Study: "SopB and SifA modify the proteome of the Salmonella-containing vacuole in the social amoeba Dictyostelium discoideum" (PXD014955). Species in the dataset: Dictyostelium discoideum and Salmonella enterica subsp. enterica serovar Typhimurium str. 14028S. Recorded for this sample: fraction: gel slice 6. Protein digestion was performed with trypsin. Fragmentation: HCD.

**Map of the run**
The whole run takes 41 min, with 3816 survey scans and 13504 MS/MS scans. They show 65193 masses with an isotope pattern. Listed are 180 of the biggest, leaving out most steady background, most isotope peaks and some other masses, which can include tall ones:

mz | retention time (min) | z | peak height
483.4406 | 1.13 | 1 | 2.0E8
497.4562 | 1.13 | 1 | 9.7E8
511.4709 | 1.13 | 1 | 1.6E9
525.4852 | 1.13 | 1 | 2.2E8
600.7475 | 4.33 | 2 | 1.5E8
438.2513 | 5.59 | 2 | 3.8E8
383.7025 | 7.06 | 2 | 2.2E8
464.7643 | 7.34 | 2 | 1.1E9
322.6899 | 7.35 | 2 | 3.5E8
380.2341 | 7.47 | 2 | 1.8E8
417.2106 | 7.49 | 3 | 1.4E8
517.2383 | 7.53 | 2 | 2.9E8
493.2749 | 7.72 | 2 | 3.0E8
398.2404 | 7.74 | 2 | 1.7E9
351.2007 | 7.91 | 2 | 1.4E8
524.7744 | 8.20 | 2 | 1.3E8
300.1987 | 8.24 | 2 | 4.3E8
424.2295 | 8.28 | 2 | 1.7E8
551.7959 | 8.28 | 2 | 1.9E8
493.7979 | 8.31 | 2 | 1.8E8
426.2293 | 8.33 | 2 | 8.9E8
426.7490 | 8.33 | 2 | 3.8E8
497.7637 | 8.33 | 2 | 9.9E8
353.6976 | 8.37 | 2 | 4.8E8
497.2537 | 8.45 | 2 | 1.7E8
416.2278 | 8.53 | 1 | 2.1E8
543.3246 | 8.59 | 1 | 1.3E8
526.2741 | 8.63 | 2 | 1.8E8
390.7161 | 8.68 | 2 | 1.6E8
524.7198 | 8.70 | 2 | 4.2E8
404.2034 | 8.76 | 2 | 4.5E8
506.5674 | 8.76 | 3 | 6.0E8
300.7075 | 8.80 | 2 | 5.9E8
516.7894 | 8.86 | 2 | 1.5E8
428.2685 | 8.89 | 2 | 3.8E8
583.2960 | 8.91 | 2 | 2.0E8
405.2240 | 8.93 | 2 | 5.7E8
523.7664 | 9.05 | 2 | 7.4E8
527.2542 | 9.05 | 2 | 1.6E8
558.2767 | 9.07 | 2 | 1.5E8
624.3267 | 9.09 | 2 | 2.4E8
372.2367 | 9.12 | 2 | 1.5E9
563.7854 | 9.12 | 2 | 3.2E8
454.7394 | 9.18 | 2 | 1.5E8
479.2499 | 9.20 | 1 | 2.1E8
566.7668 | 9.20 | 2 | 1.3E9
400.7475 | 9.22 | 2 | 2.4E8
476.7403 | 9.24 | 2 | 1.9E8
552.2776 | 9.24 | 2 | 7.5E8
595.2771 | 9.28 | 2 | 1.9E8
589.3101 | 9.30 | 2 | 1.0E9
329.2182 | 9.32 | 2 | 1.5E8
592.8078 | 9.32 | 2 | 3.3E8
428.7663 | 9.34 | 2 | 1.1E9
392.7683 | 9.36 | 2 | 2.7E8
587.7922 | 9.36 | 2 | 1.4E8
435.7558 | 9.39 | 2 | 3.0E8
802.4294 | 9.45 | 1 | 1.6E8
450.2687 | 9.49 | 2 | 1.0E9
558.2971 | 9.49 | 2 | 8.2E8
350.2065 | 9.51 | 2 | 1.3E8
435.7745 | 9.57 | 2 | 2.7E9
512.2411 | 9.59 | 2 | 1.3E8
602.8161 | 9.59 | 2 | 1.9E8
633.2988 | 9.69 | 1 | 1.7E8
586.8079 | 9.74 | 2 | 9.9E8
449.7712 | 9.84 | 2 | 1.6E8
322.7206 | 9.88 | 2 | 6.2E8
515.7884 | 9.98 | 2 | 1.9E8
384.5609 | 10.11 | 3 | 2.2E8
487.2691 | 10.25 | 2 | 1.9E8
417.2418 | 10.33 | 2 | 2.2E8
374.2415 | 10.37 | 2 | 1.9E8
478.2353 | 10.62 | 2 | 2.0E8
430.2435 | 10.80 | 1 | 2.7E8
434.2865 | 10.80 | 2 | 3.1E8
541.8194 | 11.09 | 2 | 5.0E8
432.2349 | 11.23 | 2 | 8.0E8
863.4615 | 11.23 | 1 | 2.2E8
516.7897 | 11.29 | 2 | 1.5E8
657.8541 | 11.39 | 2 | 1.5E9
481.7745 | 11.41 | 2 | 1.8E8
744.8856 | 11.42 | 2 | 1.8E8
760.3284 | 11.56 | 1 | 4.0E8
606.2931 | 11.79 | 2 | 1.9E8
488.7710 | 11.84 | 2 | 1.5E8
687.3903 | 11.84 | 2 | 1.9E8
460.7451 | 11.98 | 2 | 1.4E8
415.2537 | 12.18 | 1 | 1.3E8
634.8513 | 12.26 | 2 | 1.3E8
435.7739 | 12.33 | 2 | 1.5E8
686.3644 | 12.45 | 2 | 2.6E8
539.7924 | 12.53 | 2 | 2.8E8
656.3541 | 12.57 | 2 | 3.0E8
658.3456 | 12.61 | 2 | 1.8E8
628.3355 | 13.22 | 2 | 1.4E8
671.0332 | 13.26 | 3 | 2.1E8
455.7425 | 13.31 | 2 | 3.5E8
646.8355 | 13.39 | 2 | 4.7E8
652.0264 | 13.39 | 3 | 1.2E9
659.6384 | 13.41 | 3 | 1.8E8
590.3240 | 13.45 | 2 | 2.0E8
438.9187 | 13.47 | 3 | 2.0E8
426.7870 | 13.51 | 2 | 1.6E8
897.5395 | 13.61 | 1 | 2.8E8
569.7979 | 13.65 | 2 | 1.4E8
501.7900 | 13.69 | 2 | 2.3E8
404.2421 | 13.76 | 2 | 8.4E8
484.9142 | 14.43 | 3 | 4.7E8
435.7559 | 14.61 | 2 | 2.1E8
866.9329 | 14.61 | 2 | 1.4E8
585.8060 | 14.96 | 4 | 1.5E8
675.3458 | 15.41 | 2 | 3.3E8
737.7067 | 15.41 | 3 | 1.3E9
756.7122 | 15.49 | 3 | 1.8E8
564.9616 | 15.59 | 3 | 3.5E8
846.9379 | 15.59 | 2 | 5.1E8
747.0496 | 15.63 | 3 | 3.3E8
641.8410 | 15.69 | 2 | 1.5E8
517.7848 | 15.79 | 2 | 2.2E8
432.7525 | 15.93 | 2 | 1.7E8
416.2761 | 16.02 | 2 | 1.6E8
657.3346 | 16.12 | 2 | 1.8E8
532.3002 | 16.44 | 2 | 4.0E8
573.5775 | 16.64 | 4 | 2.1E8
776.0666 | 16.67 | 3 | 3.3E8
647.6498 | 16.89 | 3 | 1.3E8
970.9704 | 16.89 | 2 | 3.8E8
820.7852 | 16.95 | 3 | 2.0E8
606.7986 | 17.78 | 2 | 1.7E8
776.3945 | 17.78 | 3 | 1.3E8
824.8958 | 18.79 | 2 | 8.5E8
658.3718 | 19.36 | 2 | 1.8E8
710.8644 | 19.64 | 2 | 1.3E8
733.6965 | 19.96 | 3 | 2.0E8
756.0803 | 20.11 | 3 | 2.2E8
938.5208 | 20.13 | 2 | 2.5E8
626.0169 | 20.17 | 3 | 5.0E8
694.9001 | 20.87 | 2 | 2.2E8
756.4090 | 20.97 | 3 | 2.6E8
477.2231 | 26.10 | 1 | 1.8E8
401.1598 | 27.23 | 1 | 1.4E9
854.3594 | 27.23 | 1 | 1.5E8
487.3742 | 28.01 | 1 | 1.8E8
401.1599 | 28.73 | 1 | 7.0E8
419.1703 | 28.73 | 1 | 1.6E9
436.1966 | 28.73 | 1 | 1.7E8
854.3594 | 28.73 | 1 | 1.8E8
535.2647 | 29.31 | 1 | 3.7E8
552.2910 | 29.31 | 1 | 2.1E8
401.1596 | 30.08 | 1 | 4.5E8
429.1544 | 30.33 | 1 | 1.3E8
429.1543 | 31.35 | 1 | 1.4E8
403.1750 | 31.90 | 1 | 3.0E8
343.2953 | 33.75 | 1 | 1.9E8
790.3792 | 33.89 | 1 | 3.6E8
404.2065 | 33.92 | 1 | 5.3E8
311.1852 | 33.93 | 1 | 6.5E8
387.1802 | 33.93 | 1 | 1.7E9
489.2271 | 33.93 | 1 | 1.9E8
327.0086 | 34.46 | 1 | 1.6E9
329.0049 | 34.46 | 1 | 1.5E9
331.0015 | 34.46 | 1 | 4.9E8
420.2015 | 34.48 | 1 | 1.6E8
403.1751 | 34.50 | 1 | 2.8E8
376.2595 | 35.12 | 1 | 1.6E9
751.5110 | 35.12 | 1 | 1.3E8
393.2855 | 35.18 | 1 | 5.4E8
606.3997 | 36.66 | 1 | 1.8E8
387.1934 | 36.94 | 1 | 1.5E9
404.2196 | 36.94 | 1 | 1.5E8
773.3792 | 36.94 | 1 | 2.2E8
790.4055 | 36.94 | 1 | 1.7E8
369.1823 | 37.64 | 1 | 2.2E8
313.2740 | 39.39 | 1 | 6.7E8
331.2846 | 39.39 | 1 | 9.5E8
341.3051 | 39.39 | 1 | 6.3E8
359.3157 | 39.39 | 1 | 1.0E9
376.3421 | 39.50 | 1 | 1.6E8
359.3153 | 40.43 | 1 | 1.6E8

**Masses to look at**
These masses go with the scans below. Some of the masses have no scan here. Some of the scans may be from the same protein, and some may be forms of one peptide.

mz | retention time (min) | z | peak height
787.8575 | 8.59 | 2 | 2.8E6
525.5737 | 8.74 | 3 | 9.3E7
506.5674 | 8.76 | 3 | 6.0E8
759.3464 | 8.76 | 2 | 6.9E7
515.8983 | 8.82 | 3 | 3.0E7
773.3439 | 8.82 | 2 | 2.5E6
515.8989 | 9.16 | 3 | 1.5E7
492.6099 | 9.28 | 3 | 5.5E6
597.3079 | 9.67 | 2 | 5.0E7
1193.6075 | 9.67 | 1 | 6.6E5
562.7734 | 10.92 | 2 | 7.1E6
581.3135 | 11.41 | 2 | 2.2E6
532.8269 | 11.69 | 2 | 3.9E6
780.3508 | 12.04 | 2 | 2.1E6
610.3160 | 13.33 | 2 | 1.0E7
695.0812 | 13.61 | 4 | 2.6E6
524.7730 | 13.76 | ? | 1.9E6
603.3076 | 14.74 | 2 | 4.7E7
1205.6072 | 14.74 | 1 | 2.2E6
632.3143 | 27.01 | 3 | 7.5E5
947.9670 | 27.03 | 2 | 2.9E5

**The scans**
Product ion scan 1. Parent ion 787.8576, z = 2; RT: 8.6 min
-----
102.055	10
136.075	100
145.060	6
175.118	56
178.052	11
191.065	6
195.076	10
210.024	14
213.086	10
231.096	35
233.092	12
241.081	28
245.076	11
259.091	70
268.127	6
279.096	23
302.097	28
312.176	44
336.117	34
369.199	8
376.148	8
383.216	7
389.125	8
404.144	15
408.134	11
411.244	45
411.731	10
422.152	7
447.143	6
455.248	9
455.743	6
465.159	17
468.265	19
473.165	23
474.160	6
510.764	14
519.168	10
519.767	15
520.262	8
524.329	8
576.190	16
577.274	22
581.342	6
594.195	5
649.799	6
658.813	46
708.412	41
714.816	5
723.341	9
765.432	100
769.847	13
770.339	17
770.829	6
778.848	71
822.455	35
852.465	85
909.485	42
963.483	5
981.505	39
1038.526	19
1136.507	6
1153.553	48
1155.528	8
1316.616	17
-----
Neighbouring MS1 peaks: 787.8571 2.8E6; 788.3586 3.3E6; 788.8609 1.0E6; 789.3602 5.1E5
Peak assignments: a1 = 102.06 | imm. Y = 136.08 | internal SG = 145.06 | y1 = 175.12 | a2 = 231.10 | b2-H2O = 241.08 | b2 = 259.09 | internal D(cam)E = 302.10 | y2 = 312.18 | internal YD(cam) = 336.12 | y7++ = 383.22 | internal D(cam)ES = 389.13 | b3-H2O = 404.14 | y3 = 411.24 | b3 = 422.15 | internal EYD(cam) = 465.16 | y4 = 524.33 | b4-H2O = 576.19 | y10++ = 577.27 | y11++ = 658.81 | y6 = 708.41 | y12-NH3++ = 714.82 | y7 = 765.43 | parent-H2O++ = 778.85 | y8 = 852.47 | y9 = 981.51 | y10 = 1153.55 | y11 = 1316.62
Proposed peptides:
1. EEYD(cam)ESGPSIVHR | weak
2. EEYDESGPSIVH(cam)R | very weak
From: Major actin (act1, P07830) (or a close relative), if the peptide is right

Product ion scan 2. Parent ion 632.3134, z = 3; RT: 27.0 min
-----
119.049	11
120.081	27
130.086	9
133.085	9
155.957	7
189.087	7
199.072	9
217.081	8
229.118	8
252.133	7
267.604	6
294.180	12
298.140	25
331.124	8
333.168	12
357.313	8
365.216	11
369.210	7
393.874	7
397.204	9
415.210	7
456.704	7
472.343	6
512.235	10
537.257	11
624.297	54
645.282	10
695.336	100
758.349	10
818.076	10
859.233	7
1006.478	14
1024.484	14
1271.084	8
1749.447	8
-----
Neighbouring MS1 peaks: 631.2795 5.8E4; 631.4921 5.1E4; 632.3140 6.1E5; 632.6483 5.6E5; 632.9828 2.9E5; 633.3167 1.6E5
Peak assignments: imm. F = 120.08 | y1-NH3 = 130.09 | a2 = 189.09 | b2-H2O = 199.07 | b2 = 217.08 | internal DL = 229.12 | y2 = 294.18 | b3-H2O = 298.14 | internal ASGD = 331.12 | y3 = 365.22 | b4-H2O = 397.20 | b5-H2O = 512.24 | y5 = 537.26 | y6 = 624.30 | b6 = 645.28 | y7 = 695.34 | b7 = 758.35 | y10-H2O = 1006.48 | y10 = 1024.48
Proposed peptides:
1. ESVVDDLLDTIASGDAFK | very strong
From: Formin-A (forA, Q54WH2)

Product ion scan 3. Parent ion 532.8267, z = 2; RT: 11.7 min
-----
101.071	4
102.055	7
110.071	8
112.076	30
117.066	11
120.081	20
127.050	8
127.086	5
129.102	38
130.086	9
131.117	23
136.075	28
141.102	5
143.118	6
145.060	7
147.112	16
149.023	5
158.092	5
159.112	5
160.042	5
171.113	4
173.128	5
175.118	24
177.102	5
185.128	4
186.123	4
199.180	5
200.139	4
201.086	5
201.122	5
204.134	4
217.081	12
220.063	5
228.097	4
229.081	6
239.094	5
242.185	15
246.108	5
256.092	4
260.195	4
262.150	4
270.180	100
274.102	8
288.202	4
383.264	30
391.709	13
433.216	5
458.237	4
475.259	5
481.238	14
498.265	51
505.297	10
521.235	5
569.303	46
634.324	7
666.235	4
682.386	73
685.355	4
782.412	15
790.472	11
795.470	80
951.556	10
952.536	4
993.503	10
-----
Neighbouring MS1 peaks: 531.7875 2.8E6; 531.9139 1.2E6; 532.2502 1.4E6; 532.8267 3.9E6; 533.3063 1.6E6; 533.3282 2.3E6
Peak assignments: imm. E = 102.06 | y1-NH3 = 158.09 | y1 = 175.12 | internal IA = 185.13 | a2 = 242.19 | b2 = 270.18 | b3 = 383.26 | y4-NH3 = 481.24 | y4 = 498.27 | y5 = 569.30 | y6 = 682.39 | y7 = 795.47
Proposed peptides:
1. (fo)-IKIIAPPER | weak
2. IK(fo)IIAPPER | weak
From: Major actin (act1, P07830) (or a close relative)

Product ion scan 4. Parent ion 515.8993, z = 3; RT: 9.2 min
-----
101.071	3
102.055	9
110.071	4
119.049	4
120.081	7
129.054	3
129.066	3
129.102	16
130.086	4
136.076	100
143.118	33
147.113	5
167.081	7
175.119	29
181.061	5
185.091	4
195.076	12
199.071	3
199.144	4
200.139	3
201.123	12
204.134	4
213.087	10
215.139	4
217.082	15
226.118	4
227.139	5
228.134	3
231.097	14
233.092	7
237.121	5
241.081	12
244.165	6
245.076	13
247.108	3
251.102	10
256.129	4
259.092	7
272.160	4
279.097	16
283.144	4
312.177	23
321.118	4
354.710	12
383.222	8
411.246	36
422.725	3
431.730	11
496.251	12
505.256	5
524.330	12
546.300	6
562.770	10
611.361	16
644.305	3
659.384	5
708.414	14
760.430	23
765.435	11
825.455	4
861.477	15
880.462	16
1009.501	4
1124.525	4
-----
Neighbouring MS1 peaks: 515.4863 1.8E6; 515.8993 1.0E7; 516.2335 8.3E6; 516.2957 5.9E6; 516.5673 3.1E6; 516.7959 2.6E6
Peak assignments: a1 = 102.06 | imm. H = 110.07 | imm. Y = 136.08 | internal PS-H2O = 167.08 | y1 = 175.12 | internal PS = 185.09 | internal SI = 201.12 | internal DE-CO = 217.08 | a2 = 231.10 | b2-H2O = 241.08 | internal DE = 245.08 | internal YD-CO = 251.10 | b2 = 259.09 | internal YD = 279.10 | y2 = 312.18 | y6++ = 354.71 | y7++ = 383.22 | y3 = 411.25 | y8-H2O++ = 431.73 | y9-H2O++ = 496.25 | y9++ = 505.26 | y4 = 524.33 | y10++ = 562.77 | y5 = 611.36 | y11++ = 644.31 | y6 = 708.41 | y7 = 765.44 | y8 = 880.46 | y9 = 1009.50 | y10 = 1124.53
Proposed peptides:
1. EEYDES(fo)GPSIVHR | strong
From: Major actin (act1, P07830) (or a close relative)

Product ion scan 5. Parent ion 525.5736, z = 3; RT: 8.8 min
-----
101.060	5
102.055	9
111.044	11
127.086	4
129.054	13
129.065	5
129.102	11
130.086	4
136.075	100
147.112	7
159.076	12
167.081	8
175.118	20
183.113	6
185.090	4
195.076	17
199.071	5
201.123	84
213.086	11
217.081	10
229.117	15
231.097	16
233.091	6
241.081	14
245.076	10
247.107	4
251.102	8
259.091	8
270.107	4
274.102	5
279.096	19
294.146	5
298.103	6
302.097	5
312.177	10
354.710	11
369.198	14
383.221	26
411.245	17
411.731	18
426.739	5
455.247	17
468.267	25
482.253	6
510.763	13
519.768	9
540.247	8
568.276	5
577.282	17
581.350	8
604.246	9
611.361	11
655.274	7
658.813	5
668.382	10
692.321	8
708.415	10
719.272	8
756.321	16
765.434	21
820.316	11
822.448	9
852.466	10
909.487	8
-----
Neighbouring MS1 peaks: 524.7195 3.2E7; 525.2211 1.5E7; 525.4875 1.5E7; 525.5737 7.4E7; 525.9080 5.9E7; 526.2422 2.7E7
Against scan 4, the neutral mass is about 29.02 Da heavier. The peaks in common include scan 4's b2 and y1. Shifted by that mass, divided by the ion's charge: that scan's y8 to 909.49, y9++ to 519.77, y10++ to 577.28, y11++ to 658.81.
Peak assignments: a1 = 102.06 | imm. Y = 136.08 | internal PS-H2O = 167.08 | y1 = 175.12 | internal SI-H2O = 183.11 | internal PS = 185.09 | internal ES-H2O = 199.07 | internal SI = 201.12 | internal ES = 217.08 | a2 = 231.10 | b2-H2O = 241.08 | internal DE = 245.08 | internal YD-CO = 251.10 | b2 = 259.09 | internal ESG = 274.10 | internal YD = 279.10 | y2 = 369.20 | y6++ = 383.22 | y7++ = 411.73 | y8++ = 455.25 | y3 = 468.27 | y9-H2O++ = 510.76 | y9++ = 519.77 | y10-H2O++ = 568.28 | y10++ = 577.28 | y4 = 581.35 | y11++ = 658.81 | y5 = 668.38 | y6 = 765.43 | y7 = 822.45 | y8 = 909.49
Proposed peptides:
1. EEYDESGPSIVH(cam)R | moderate
From: Major actin (act1, P07830) (or a close relative), if the peptide is right

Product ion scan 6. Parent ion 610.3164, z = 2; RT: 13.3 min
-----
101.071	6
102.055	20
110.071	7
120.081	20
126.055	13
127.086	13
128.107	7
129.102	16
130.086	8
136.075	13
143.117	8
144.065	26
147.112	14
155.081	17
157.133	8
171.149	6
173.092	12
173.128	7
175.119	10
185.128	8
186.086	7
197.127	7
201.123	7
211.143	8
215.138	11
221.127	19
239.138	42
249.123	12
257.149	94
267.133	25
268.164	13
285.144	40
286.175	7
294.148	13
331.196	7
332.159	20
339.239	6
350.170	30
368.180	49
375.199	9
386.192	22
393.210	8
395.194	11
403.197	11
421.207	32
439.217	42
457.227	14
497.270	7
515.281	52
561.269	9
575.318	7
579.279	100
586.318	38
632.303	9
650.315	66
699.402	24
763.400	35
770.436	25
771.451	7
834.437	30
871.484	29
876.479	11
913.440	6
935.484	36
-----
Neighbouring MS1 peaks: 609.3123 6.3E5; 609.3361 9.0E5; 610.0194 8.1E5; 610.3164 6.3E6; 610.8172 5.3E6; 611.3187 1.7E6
Peak assignments: imm. E = 102.06 | y1-H2O = 129.10 | y1-NH3 = 130.09 | a1 = 144.07 | y1 = 147.11 | internal TA-H2O = 155.08 | internal AL-CO = 157.13 | internal TA = 173.09 | internal AL = 185.13 | internal LT-H2O = 197.13 | internal LT = 215.14 | a2 = 257.15 | b2-H2O = 267.13 | internal LTA-H2O = 268.16 | b2 = 285.14 | internal LTA = 286.18 | y2 = 294.15 | y3-CH4SO = 331.20 | b3-H2O = 368.18 | b3 = 386.19 | y3 = 395.19 | b4-H2O = 439.22 | b4 = 457.23 | y5-CH4SO = 515.28 | y5-H2O = 561.27 | y5 = 579.28 | y6-CH4SO = 586.32 | y6-H2O = 632.30 | y6 = 650.32 | y7-CH4SO = 699.40 | y7 = 763.40 | y8-CH4SO = 770.44 | y8 = 834.44 | y9-CH4SO = 871.48 | y9 = 935.48
Proposed peptides:
1. (ac)-ELTALAPSTM(ox)K | strong
From: Major actin (act1, P07830) (or a close relative)

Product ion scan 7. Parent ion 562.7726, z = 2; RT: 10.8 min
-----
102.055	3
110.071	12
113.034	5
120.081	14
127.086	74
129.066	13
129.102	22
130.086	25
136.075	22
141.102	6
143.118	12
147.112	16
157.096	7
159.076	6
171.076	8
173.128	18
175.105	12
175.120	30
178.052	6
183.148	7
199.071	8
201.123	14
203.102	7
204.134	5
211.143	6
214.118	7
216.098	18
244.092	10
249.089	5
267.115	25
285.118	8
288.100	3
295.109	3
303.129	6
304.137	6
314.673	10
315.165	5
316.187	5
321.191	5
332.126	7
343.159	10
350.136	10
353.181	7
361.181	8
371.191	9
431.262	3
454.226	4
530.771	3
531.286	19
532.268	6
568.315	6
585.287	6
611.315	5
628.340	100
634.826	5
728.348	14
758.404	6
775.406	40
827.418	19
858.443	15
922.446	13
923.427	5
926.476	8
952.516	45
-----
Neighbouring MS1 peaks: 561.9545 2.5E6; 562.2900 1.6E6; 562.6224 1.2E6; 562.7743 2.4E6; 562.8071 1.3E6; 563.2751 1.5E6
Peak assignments: imm. F = 120.08 | a2 = 175.11 | y1 = 175.12 | b2 = 203.10 | y6++ = 314.67 | b3-H2O = 332.13 | b3 = 350.14 | y3 = 361.18 | internal PGIAD = 454.23 | parent-CH4SO++ = 530.77 | y5 = 531.29 | y6-NH3 = 611.32 | y6 = 628.34 | y7 = 775.41 | y8-CH4SO = 858.44 | y8 = 922.45
Proposed peptides:
1. TTM(ox)FPGIADR | very strong
From: Major actin (act1, P07830) (or a close relative)

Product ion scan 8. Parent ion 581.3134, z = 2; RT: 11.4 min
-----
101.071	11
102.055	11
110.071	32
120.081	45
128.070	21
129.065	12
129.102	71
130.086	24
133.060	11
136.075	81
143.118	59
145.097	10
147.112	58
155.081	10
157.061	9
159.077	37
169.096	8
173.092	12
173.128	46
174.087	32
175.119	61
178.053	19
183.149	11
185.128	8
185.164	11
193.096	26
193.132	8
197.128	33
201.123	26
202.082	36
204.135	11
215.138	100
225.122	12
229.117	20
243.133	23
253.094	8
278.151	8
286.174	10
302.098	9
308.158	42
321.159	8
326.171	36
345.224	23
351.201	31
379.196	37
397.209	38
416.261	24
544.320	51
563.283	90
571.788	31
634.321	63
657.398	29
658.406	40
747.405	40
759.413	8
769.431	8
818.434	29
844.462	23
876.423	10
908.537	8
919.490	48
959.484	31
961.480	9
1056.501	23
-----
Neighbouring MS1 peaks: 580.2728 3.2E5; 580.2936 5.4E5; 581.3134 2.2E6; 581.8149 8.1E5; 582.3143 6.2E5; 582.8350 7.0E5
Peak assignments: a1 = 102.06 | y1-H2O = 129.10 | y1-NH3 = 130.09 | y1 = 147.11 | a2 = 215.14 | b2-H2O = 225.12 | b2 = 243.13 | y2 = 278.15 | internal LTA = 286.17 | b3-H2O = 326.17 | y3 = 379.20 | b4-H2O = 397.21 | y5 = 563.28 | y6 = 634.32 | y7 = 747.41 | y8 = 818.43 | y9 = 919.49
Proposed peptides:
1. ELTALAPSTMK | very strong
From: Major actin (act1, P07830) (or a close relative)

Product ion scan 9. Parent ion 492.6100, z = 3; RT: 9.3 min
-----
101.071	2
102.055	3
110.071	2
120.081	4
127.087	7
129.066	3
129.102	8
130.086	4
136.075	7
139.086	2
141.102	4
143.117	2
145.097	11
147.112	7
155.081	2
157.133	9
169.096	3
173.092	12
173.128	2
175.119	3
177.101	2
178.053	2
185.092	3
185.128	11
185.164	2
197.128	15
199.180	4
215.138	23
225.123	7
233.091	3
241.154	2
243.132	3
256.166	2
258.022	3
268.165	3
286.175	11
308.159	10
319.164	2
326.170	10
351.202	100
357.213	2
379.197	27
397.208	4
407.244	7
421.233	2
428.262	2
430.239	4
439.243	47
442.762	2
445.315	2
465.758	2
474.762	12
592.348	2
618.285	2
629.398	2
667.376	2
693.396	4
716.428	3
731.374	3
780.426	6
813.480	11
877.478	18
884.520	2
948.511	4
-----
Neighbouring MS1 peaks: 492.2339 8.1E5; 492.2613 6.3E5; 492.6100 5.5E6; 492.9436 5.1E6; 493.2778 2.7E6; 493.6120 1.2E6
Against scan 8, the neutral mass is about 314.20 Da heavier. Shared peaks include that scan's b2 and y1. Moved by the same mass: that scan's y2 to 592.35 (y4 here), y3 to 693.40 (y5 here), y5 to 877.48 (y7 here), y6 to 948.51 (y8 here).
Peak assignments: a1 = 102.06 | y1-H2O = 129.10 | y1-NH3 = 130.09 | y1 = 147.11 | a2 = 215.14 | b2-H2O = 225.12 | b2 = 243.13 | internal ALA = 256.17 | internal LTA-H2O = 268.17 | internal LTA = 286.18 | b3-H2O = 326.17 | internal TALA = 357.21 | b4-H2O = 397.21 | y7-CH4SO++ = 407.24 | y7-H2O++ = 430.24 | y7++ = 439.24 | y8-CH4SO++ = 442.76 | y3 = 445.32 | y8-H2O++ = 465.76 | y8++ = 474.76 | y4 = 592.35 | y5-CH4SO = 629.40 | y5 = 693.40 | y6-CH4SO = 716.43 | internal PSTM(ox)K(cam)I = 731.37 | y6 = 780.43 | y7-CH4SO = 813.48 | y7 = 877.48 | y8-CH4SO = 884.52 | y8 = 948.51
Proposed peptides:
1. ELTALAPSTM(ox)K(cam)IK | moderate
From: Major actin (act1, P07830) (or a close relative), if the peptide is right

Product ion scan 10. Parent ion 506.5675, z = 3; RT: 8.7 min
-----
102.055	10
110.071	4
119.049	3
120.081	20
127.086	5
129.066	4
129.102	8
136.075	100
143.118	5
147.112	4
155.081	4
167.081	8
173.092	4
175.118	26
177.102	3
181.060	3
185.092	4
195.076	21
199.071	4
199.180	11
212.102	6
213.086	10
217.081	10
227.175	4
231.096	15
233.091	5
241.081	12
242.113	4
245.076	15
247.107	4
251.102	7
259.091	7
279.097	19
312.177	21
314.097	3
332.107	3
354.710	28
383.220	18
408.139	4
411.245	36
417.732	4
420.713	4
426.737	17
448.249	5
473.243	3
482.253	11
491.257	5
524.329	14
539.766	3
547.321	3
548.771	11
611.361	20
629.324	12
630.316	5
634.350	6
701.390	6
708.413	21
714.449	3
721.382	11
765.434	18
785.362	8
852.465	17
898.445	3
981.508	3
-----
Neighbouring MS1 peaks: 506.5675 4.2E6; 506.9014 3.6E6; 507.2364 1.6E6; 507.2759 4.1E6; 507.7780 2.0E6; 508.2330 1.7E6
Compared with scan 4, this peptide measures about 28.00 Da lighter. The peaks in common include scan 4's y2, y3, y4, y5, y6, y6++, y7 and y7++. Shifted by that mass, divided by the ion's charge: that scan's y8 to 852.47, y9 to 981.51, y9++ to 491.26, y10++ to 548.77.
Peak assignments: a1 = 102.06 | imm. H = 110.07 | internal GP-CO = 127.09 | imm. Y = 136.08 | internal GP = 155.08 | internal PS-H2O = 167.08 | y1 = 175.12 | internal PS = 185.09 | internal ES-H2O = 199.07 | internal ES = 217.08 | a2 = 231.10 | b2-H2O = 241.08 | internal SGP = 242.11 | internal DE = 245.08 | internal YD-CO = 251.10 | b2 = 259.09 | internal YD = 279.10 | y2 = 312.18 | internal DES-H2O = 314.10 | internal DES = 332.11 | y6++ = 354.71 | y7++ = 383.22 | internal EYD = 408.14 | y3 = 411.25 | y8-H2O++ = 417.73 | y8++ = 426.74 | y9-H2O++ = 482.25 | y9++ = 491.26 | y4 = 524.33 | y10-H2O++ = 539.77 | y10++ = 548.77 | y5 = 611.36 | y6 = 708.41 | y7 = 765.43 | y8 = 852.47 | y9 = 981.51
Proposed peptides:
1. EEYDESGPSIVHR | very strong
From: Major actin (act1, P07830) (or a close relative)

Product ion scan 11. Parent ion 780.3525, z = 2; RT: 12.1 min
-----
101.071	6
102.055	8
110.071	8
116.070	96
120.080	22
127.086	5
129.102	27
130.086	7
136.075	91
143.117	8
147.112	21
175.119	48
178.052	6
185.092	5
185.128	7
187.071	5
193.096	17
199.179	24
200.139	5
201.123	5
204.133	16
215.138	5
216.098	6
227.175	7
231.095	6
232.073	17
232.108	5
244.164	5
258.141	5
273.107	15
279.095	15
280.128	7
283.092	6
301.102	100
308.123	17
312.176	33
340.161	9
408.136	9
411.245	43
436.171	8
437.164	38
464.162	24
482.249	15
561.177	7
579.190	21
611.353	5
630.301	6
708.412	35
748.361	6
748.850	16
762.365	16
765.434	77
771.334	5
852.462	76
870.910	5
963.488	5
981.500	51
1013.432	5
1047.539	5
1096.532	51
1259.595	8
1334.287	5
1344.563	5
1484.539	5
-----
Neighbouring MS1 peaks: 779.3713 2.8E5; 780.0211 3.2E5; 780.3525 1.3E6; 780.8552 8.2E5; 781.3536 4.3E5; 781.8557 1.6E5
Compared with scan 10, the neutral mass is about 42.01 Da heavier. Shared peaks include scan 10's y1, y2, y3, y5, y6, y7, y8 and y9. Moved by the same mass: that scan's b2 to 301.10.
Peak assignments: imm. E = 102.06 | imm. H = 110.07 | imm. Y = 136.08 | y1 = 175.12 | internal PS = 185.09 | internal SI = 201.12 | a2 = 273.11 | internal YD = 279.10 | b2-H2O = 283.09 | b2 = 301.10 | y2 = 312.18 | internal EYD = 408.14 | y3 = 411.25 | a3 = 436.17 | b3 = 464.16 | y9-H2O++ = 482.25 | b4-H2O = 561.18 | b4 = 579.19 | y5 = 611.35 | y11++ = 630.30 | y6 = 708.41 | y7 = 765.43 | y8 = 852.46 | y9-H2O = 963.49 | y9 = 981.50 | y10 = 1096.53 | y11 = 1259.60
Proposed peptides:
1. (ac)-EEYDESGPSIVHR | strong
From: Major actin (act1, P07830) (or a close relative)

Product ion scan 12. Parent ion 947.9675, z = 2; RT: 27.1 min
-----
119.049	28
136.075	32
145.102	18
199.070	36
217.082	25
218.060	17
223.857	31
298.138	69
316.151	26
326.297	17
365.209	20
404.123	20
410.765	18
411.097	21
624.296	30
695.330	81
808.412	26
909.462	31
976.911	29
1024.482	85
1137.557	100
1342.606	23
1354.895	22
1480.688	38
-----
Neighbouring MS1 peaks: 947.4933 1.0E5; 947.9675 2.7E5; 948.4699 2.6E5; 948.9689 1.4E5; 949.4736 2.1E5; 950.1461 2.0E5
Same neutral mass as scan 2, at another charge and at about the same time. Recurring here: that scan's b2, y3, y6, y7 and y10.
Peak assignments: b2-H2O = 199.07 | b2 = 217.08 | b3-H2O = 298.14 | b3 = 316.15 | y3 = 365.21 | y6 = 624.30 | y7 = 695.33 | y8 = 808.41 | y9 = 909.46 | y10 = 1024.48 | y11 = 1137.56 | y14 = 1480.69
Proposed peptides:
1. ESVVDDLLDTIASGDAFK | very strong
From: Formin-A (forA, Q54WH2)

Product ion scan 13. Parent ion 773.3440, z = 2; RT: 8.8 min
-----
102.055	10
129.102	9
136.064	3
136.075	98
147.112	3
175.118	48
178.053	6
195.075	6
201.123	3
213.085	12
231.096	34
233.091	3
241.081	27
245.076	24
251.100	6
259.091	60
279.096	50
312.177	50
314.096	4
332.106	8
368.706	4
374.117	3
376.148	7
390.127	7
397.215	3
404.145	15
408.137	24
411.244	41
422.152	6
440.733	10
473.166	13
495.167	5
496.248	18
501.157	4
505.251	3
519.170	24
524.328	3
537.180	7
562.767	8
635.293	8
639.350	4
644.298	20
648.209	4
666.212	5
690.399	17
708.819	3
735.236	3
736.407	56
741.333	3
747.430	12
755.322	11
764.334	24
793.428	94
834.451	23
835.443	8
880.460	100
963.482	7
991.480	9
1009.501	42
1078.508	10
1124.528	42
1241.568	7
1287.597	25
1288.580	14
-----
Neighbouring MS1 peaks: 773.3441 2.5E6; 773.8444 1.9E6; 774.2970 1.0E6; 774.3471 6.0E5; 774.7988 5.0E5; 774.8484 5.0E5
The same neutral mass as scan 4, at another charge and at about the same time. A modification may sit on another residue here, which would move the fragments between the two sites. Recurring here: that scan's y3, y4, y8, y9, y9++, y10, y10++ and y11++.
Peak assignments: a1 = 102.06 | imm. Y = 136.08 | y1 = 175.12 | internal PS(fo)-H2O = 195.08 | internal PS(fo) = 213.09 | a2 = 231.10 | b2-H2O = 241.08 | internal DE = 245.08 | internal YD-CO = 251.10 | b2 = 259.09 | internal YD = 279.10 | y2 = 312.18 | internal DES-H2O = 314.10 | internal DES = 332.11 | y6++ = 368.71 | internal EYD-H2O = 390.13 | y7++ = 397.22 | b3-H2O = 404.15 | internal EYD = 408.14 | y3 = 411.24 | b3 = 422.15 | y8++ = 440.73 | internal YDES = 495.17 | y9-H2O++ = 496.25 | y9++ = 505.25 | b4-H2O = 519.17 | y4 = 524.33 | b4 = 537.18 | y10++ = 562.77 | y11-H2O++ = 635.29 | y5 = 639.35 | y11++ = 644.30 | b5-H2O = 648.21 | y12++ = 708.82 | b6-H2O = 735.24 | y6 = 736.41 | parent-H2O++ = 764.33 | y7 = 793.43 | y8 = 880.46 | y9 = 1009.50 | y10 = 1124.53 | y11 = 1287.60
Proposed peptides:
1. EEYDESGPS(fo)IVHR | strong
From: Major actin (act1, P07830) (or a close relative)

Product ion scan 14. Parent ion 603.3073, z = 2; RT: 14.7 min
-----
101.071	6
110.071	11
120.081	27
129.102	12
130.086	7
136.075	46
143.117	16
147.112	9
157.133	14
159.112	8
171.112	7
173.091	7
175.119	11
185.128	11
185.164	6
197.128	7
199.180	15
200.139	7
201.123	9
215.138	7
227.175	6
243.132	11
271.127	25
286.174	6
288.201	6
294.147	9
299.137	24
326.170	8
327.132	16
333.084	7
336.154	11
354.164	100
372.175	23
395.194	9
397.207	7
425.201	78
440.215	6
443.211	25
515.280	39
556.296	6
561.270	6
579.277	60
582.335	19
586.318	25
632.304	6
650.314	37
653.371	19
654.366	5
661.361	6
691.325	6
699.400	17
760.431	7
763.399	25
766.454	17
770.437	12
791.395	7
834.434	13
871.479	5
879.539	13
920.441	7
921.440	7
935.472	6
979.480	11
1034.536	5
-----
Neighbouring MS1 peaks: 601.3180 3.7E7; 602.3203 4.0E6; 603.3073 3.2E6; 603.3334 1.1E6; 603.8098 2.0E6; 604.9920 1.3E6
Against scan 6, the neutral mass is about 14.02 Da lighter. The peaks in common include scan 6's y1, y2, y3, y5, y6, y7 and y8. Moved by the same mass: scan 6's b2 to 271.13, b3 to 372.18, b4 to 443.21.
Peak assignments: y1-H2O = 129.10 | y1-NH3 = 130.09 | y1 = 147.11 | internal AL-CO = 157.13 | internal TA = 173.09 | internal AL = 185.13 | internal LT-H2O = 197.13 | internal LT = 215.14 | a2 = 243.13 | b2 = 271.13 | internal LTA = 286.17 | y2 = 294.15 | b3-H2O = 354.16 | b3 = 372.18 | y3 = 395.19 | b4-H2O = 425.20 | b4 = 443.21 | y5-CH4SO = 515.28 | b5 = 556.30 | y5-H2O = 561.27 | y5 = 579.28 | y6-CH4SO = 586.32 | y6-H2O = 632.30 | y6 = 650.31 | y7-CH4SO = 699.40 | y7 = 763.40 | y8-CH4SO = 770.44 | y8 = 834.43 | y9-CH4SO = 871.48
Proposed peptides:
1. (fo)-ELTALAPSTM(ox)K | strong
From: Major actin (act1, P07830) (or a close relative)

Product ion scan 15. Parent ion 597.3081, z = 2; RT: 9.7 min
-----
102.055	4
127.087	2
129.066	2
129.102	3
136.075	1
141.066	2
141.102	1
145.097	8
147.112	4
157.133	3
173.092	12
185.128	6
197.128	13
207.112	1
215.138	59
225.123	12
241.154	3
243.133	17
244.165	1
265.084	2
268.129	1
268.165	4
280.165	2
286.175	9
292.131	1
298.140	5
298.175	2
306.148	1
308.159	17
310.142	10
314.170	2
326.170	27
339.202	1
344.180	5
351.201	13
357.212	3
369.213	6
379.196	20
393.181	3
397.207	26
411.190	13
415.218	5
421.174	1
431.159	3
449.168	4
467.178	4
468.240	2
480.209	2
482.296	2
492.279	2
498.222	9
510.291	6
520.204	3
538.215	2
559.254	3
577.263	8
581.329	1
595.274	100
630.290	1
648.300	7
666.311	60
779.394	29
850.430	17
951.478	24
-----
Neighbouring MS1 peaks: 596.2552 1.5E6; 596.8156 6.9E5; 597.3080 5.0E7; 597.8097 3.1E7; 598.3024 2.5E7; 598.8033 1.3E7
Against scan 8, this peptide measures about 31.99 Da heavier. Recurring here: that scan's b2 and y1. Moved by the same mass: that scan's y2 to 310.14, y3 to 411.19, y5 to 595.27, y6 to 666.31, y7 to 779.39.
Peak assignments: a1 = 102.06 | y1-H2O = 129.10 | internal TA-CO = 145.10 | y1 = 147.11 | internal AL-CO = 157.13 | internal TA = 173.09 | internal AL = 185.13 | a2 = 215.14 | b2-H2O = 225.12 | b2 = 243.13 | internal TM(diox) = 265.08 | internal LTA-H2O = 268.17 | internal LTA = 286.18 | y2-H2O = 292.13 | y5++ = 298.14 | y2 = 310.14 | b3-H2O = 326.17 | b3 = 344.18 | internal TALA = 357.21 | internal LAPS = 369.21 | y3-H2O = 393.18 | b4-H2O = 397.21 | y3 = 411.19 | b4 = 415.22 | internal PSTM(diox) = 449.17 | y4-H2O = 480.21 | y4 = 498.22 | b5-H2O = 510.29 | y5-H2O = 577.26 | b6-H2O = 581.33 | y5 = 595.27 | y6-H2O = 648.30 | y6 = 666.31 | y7 = 779.39 | y8 = 850.43 | y9 = 951.48
Proposed peptides:
1. ELTALAPSTM(diox)K | strong
From: Major actin (act1, P07830) (or a close relative)

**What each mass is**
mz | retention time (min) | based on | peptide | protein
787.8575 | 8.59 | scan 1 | EEYD(cam)ESGPSIVHR (only a guess) | act1 (or a close relative), if the peptide is right
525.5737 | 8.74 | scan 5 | EEYDESGPSIVH(cam)R (uncertain) | act1 (or a close relative), if the peptide is right
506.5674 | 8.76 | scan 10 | EEYDESGPSIVHR | act1 (or a close relative)
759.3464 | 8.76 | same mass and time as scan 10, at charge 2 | EEYDESGPSIVHR | act1 (or a close relative)
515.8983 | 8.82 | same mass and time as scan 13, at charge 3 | EEYDESGPS(fo)IVHR | act1 (or a close relative)
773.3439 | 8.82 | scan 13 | EEYDESGPS(fo)IVHR | act1 (or a close relative)
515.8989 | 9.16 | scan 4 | EEYDES(fo)GPSIVHR | act1 (or a close relative)
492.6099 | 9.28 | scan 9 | ELTALAPSTM(ox)K(cam)IK (uncertain) | act1 (or a close relative), if the peptide is right
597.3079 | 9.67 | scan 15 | ELTALAPSTM(diox)K | act1 (or a close relative)
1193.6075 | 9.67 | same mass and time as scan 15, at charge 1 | ELTALAPSTM(diox)K | act1 (or a close relative)
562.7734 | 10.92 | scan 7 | TTM(ox)FPGIADR | act1 (or a close relative)
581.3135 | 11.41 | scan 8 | ELTALAPSTMK | act1 (or a close relative)
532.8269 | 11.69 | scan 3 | (fo)-IKIIAPPER (site uncertain) | act1 (or a close relative)
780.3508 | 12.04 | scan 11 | (ac)-EEYDESGPSIVHR | act1 (or a close relative)
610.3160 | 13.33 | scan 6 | (ac)-ELTALAPSTM(ox)K | act1 (or a close relative)
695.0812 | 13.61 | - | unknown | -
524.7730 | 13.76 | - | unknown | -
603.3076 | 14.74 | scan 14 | (fo)-ELTALAPSTM(ox)K | act1 (or a close relative)
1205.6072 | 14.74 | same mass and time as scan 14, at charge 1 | (fo)-ELTALAPSTM(ox)K | act1 (or a close relative)
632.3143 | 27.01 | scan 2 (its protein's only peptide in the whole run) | ESVVDDLLDTIASGDAFK | forA (rests on one peptide)
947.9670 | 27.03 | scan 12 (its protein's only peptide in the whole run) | ESVVDDLLDTIASGDAFK | forA (rests on one peptide)

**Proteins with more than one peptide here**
- Scans 3, 4, 6, 7, 8, 10, 11, 13, 14 and 15: 4 peptides of Major actin (act1, P07830). These scans cover residues 304-313, 317-336 and 361-373 of its 376 residues. Each could also come from a close relative. Scans 1, 5 and 9 may belong here too.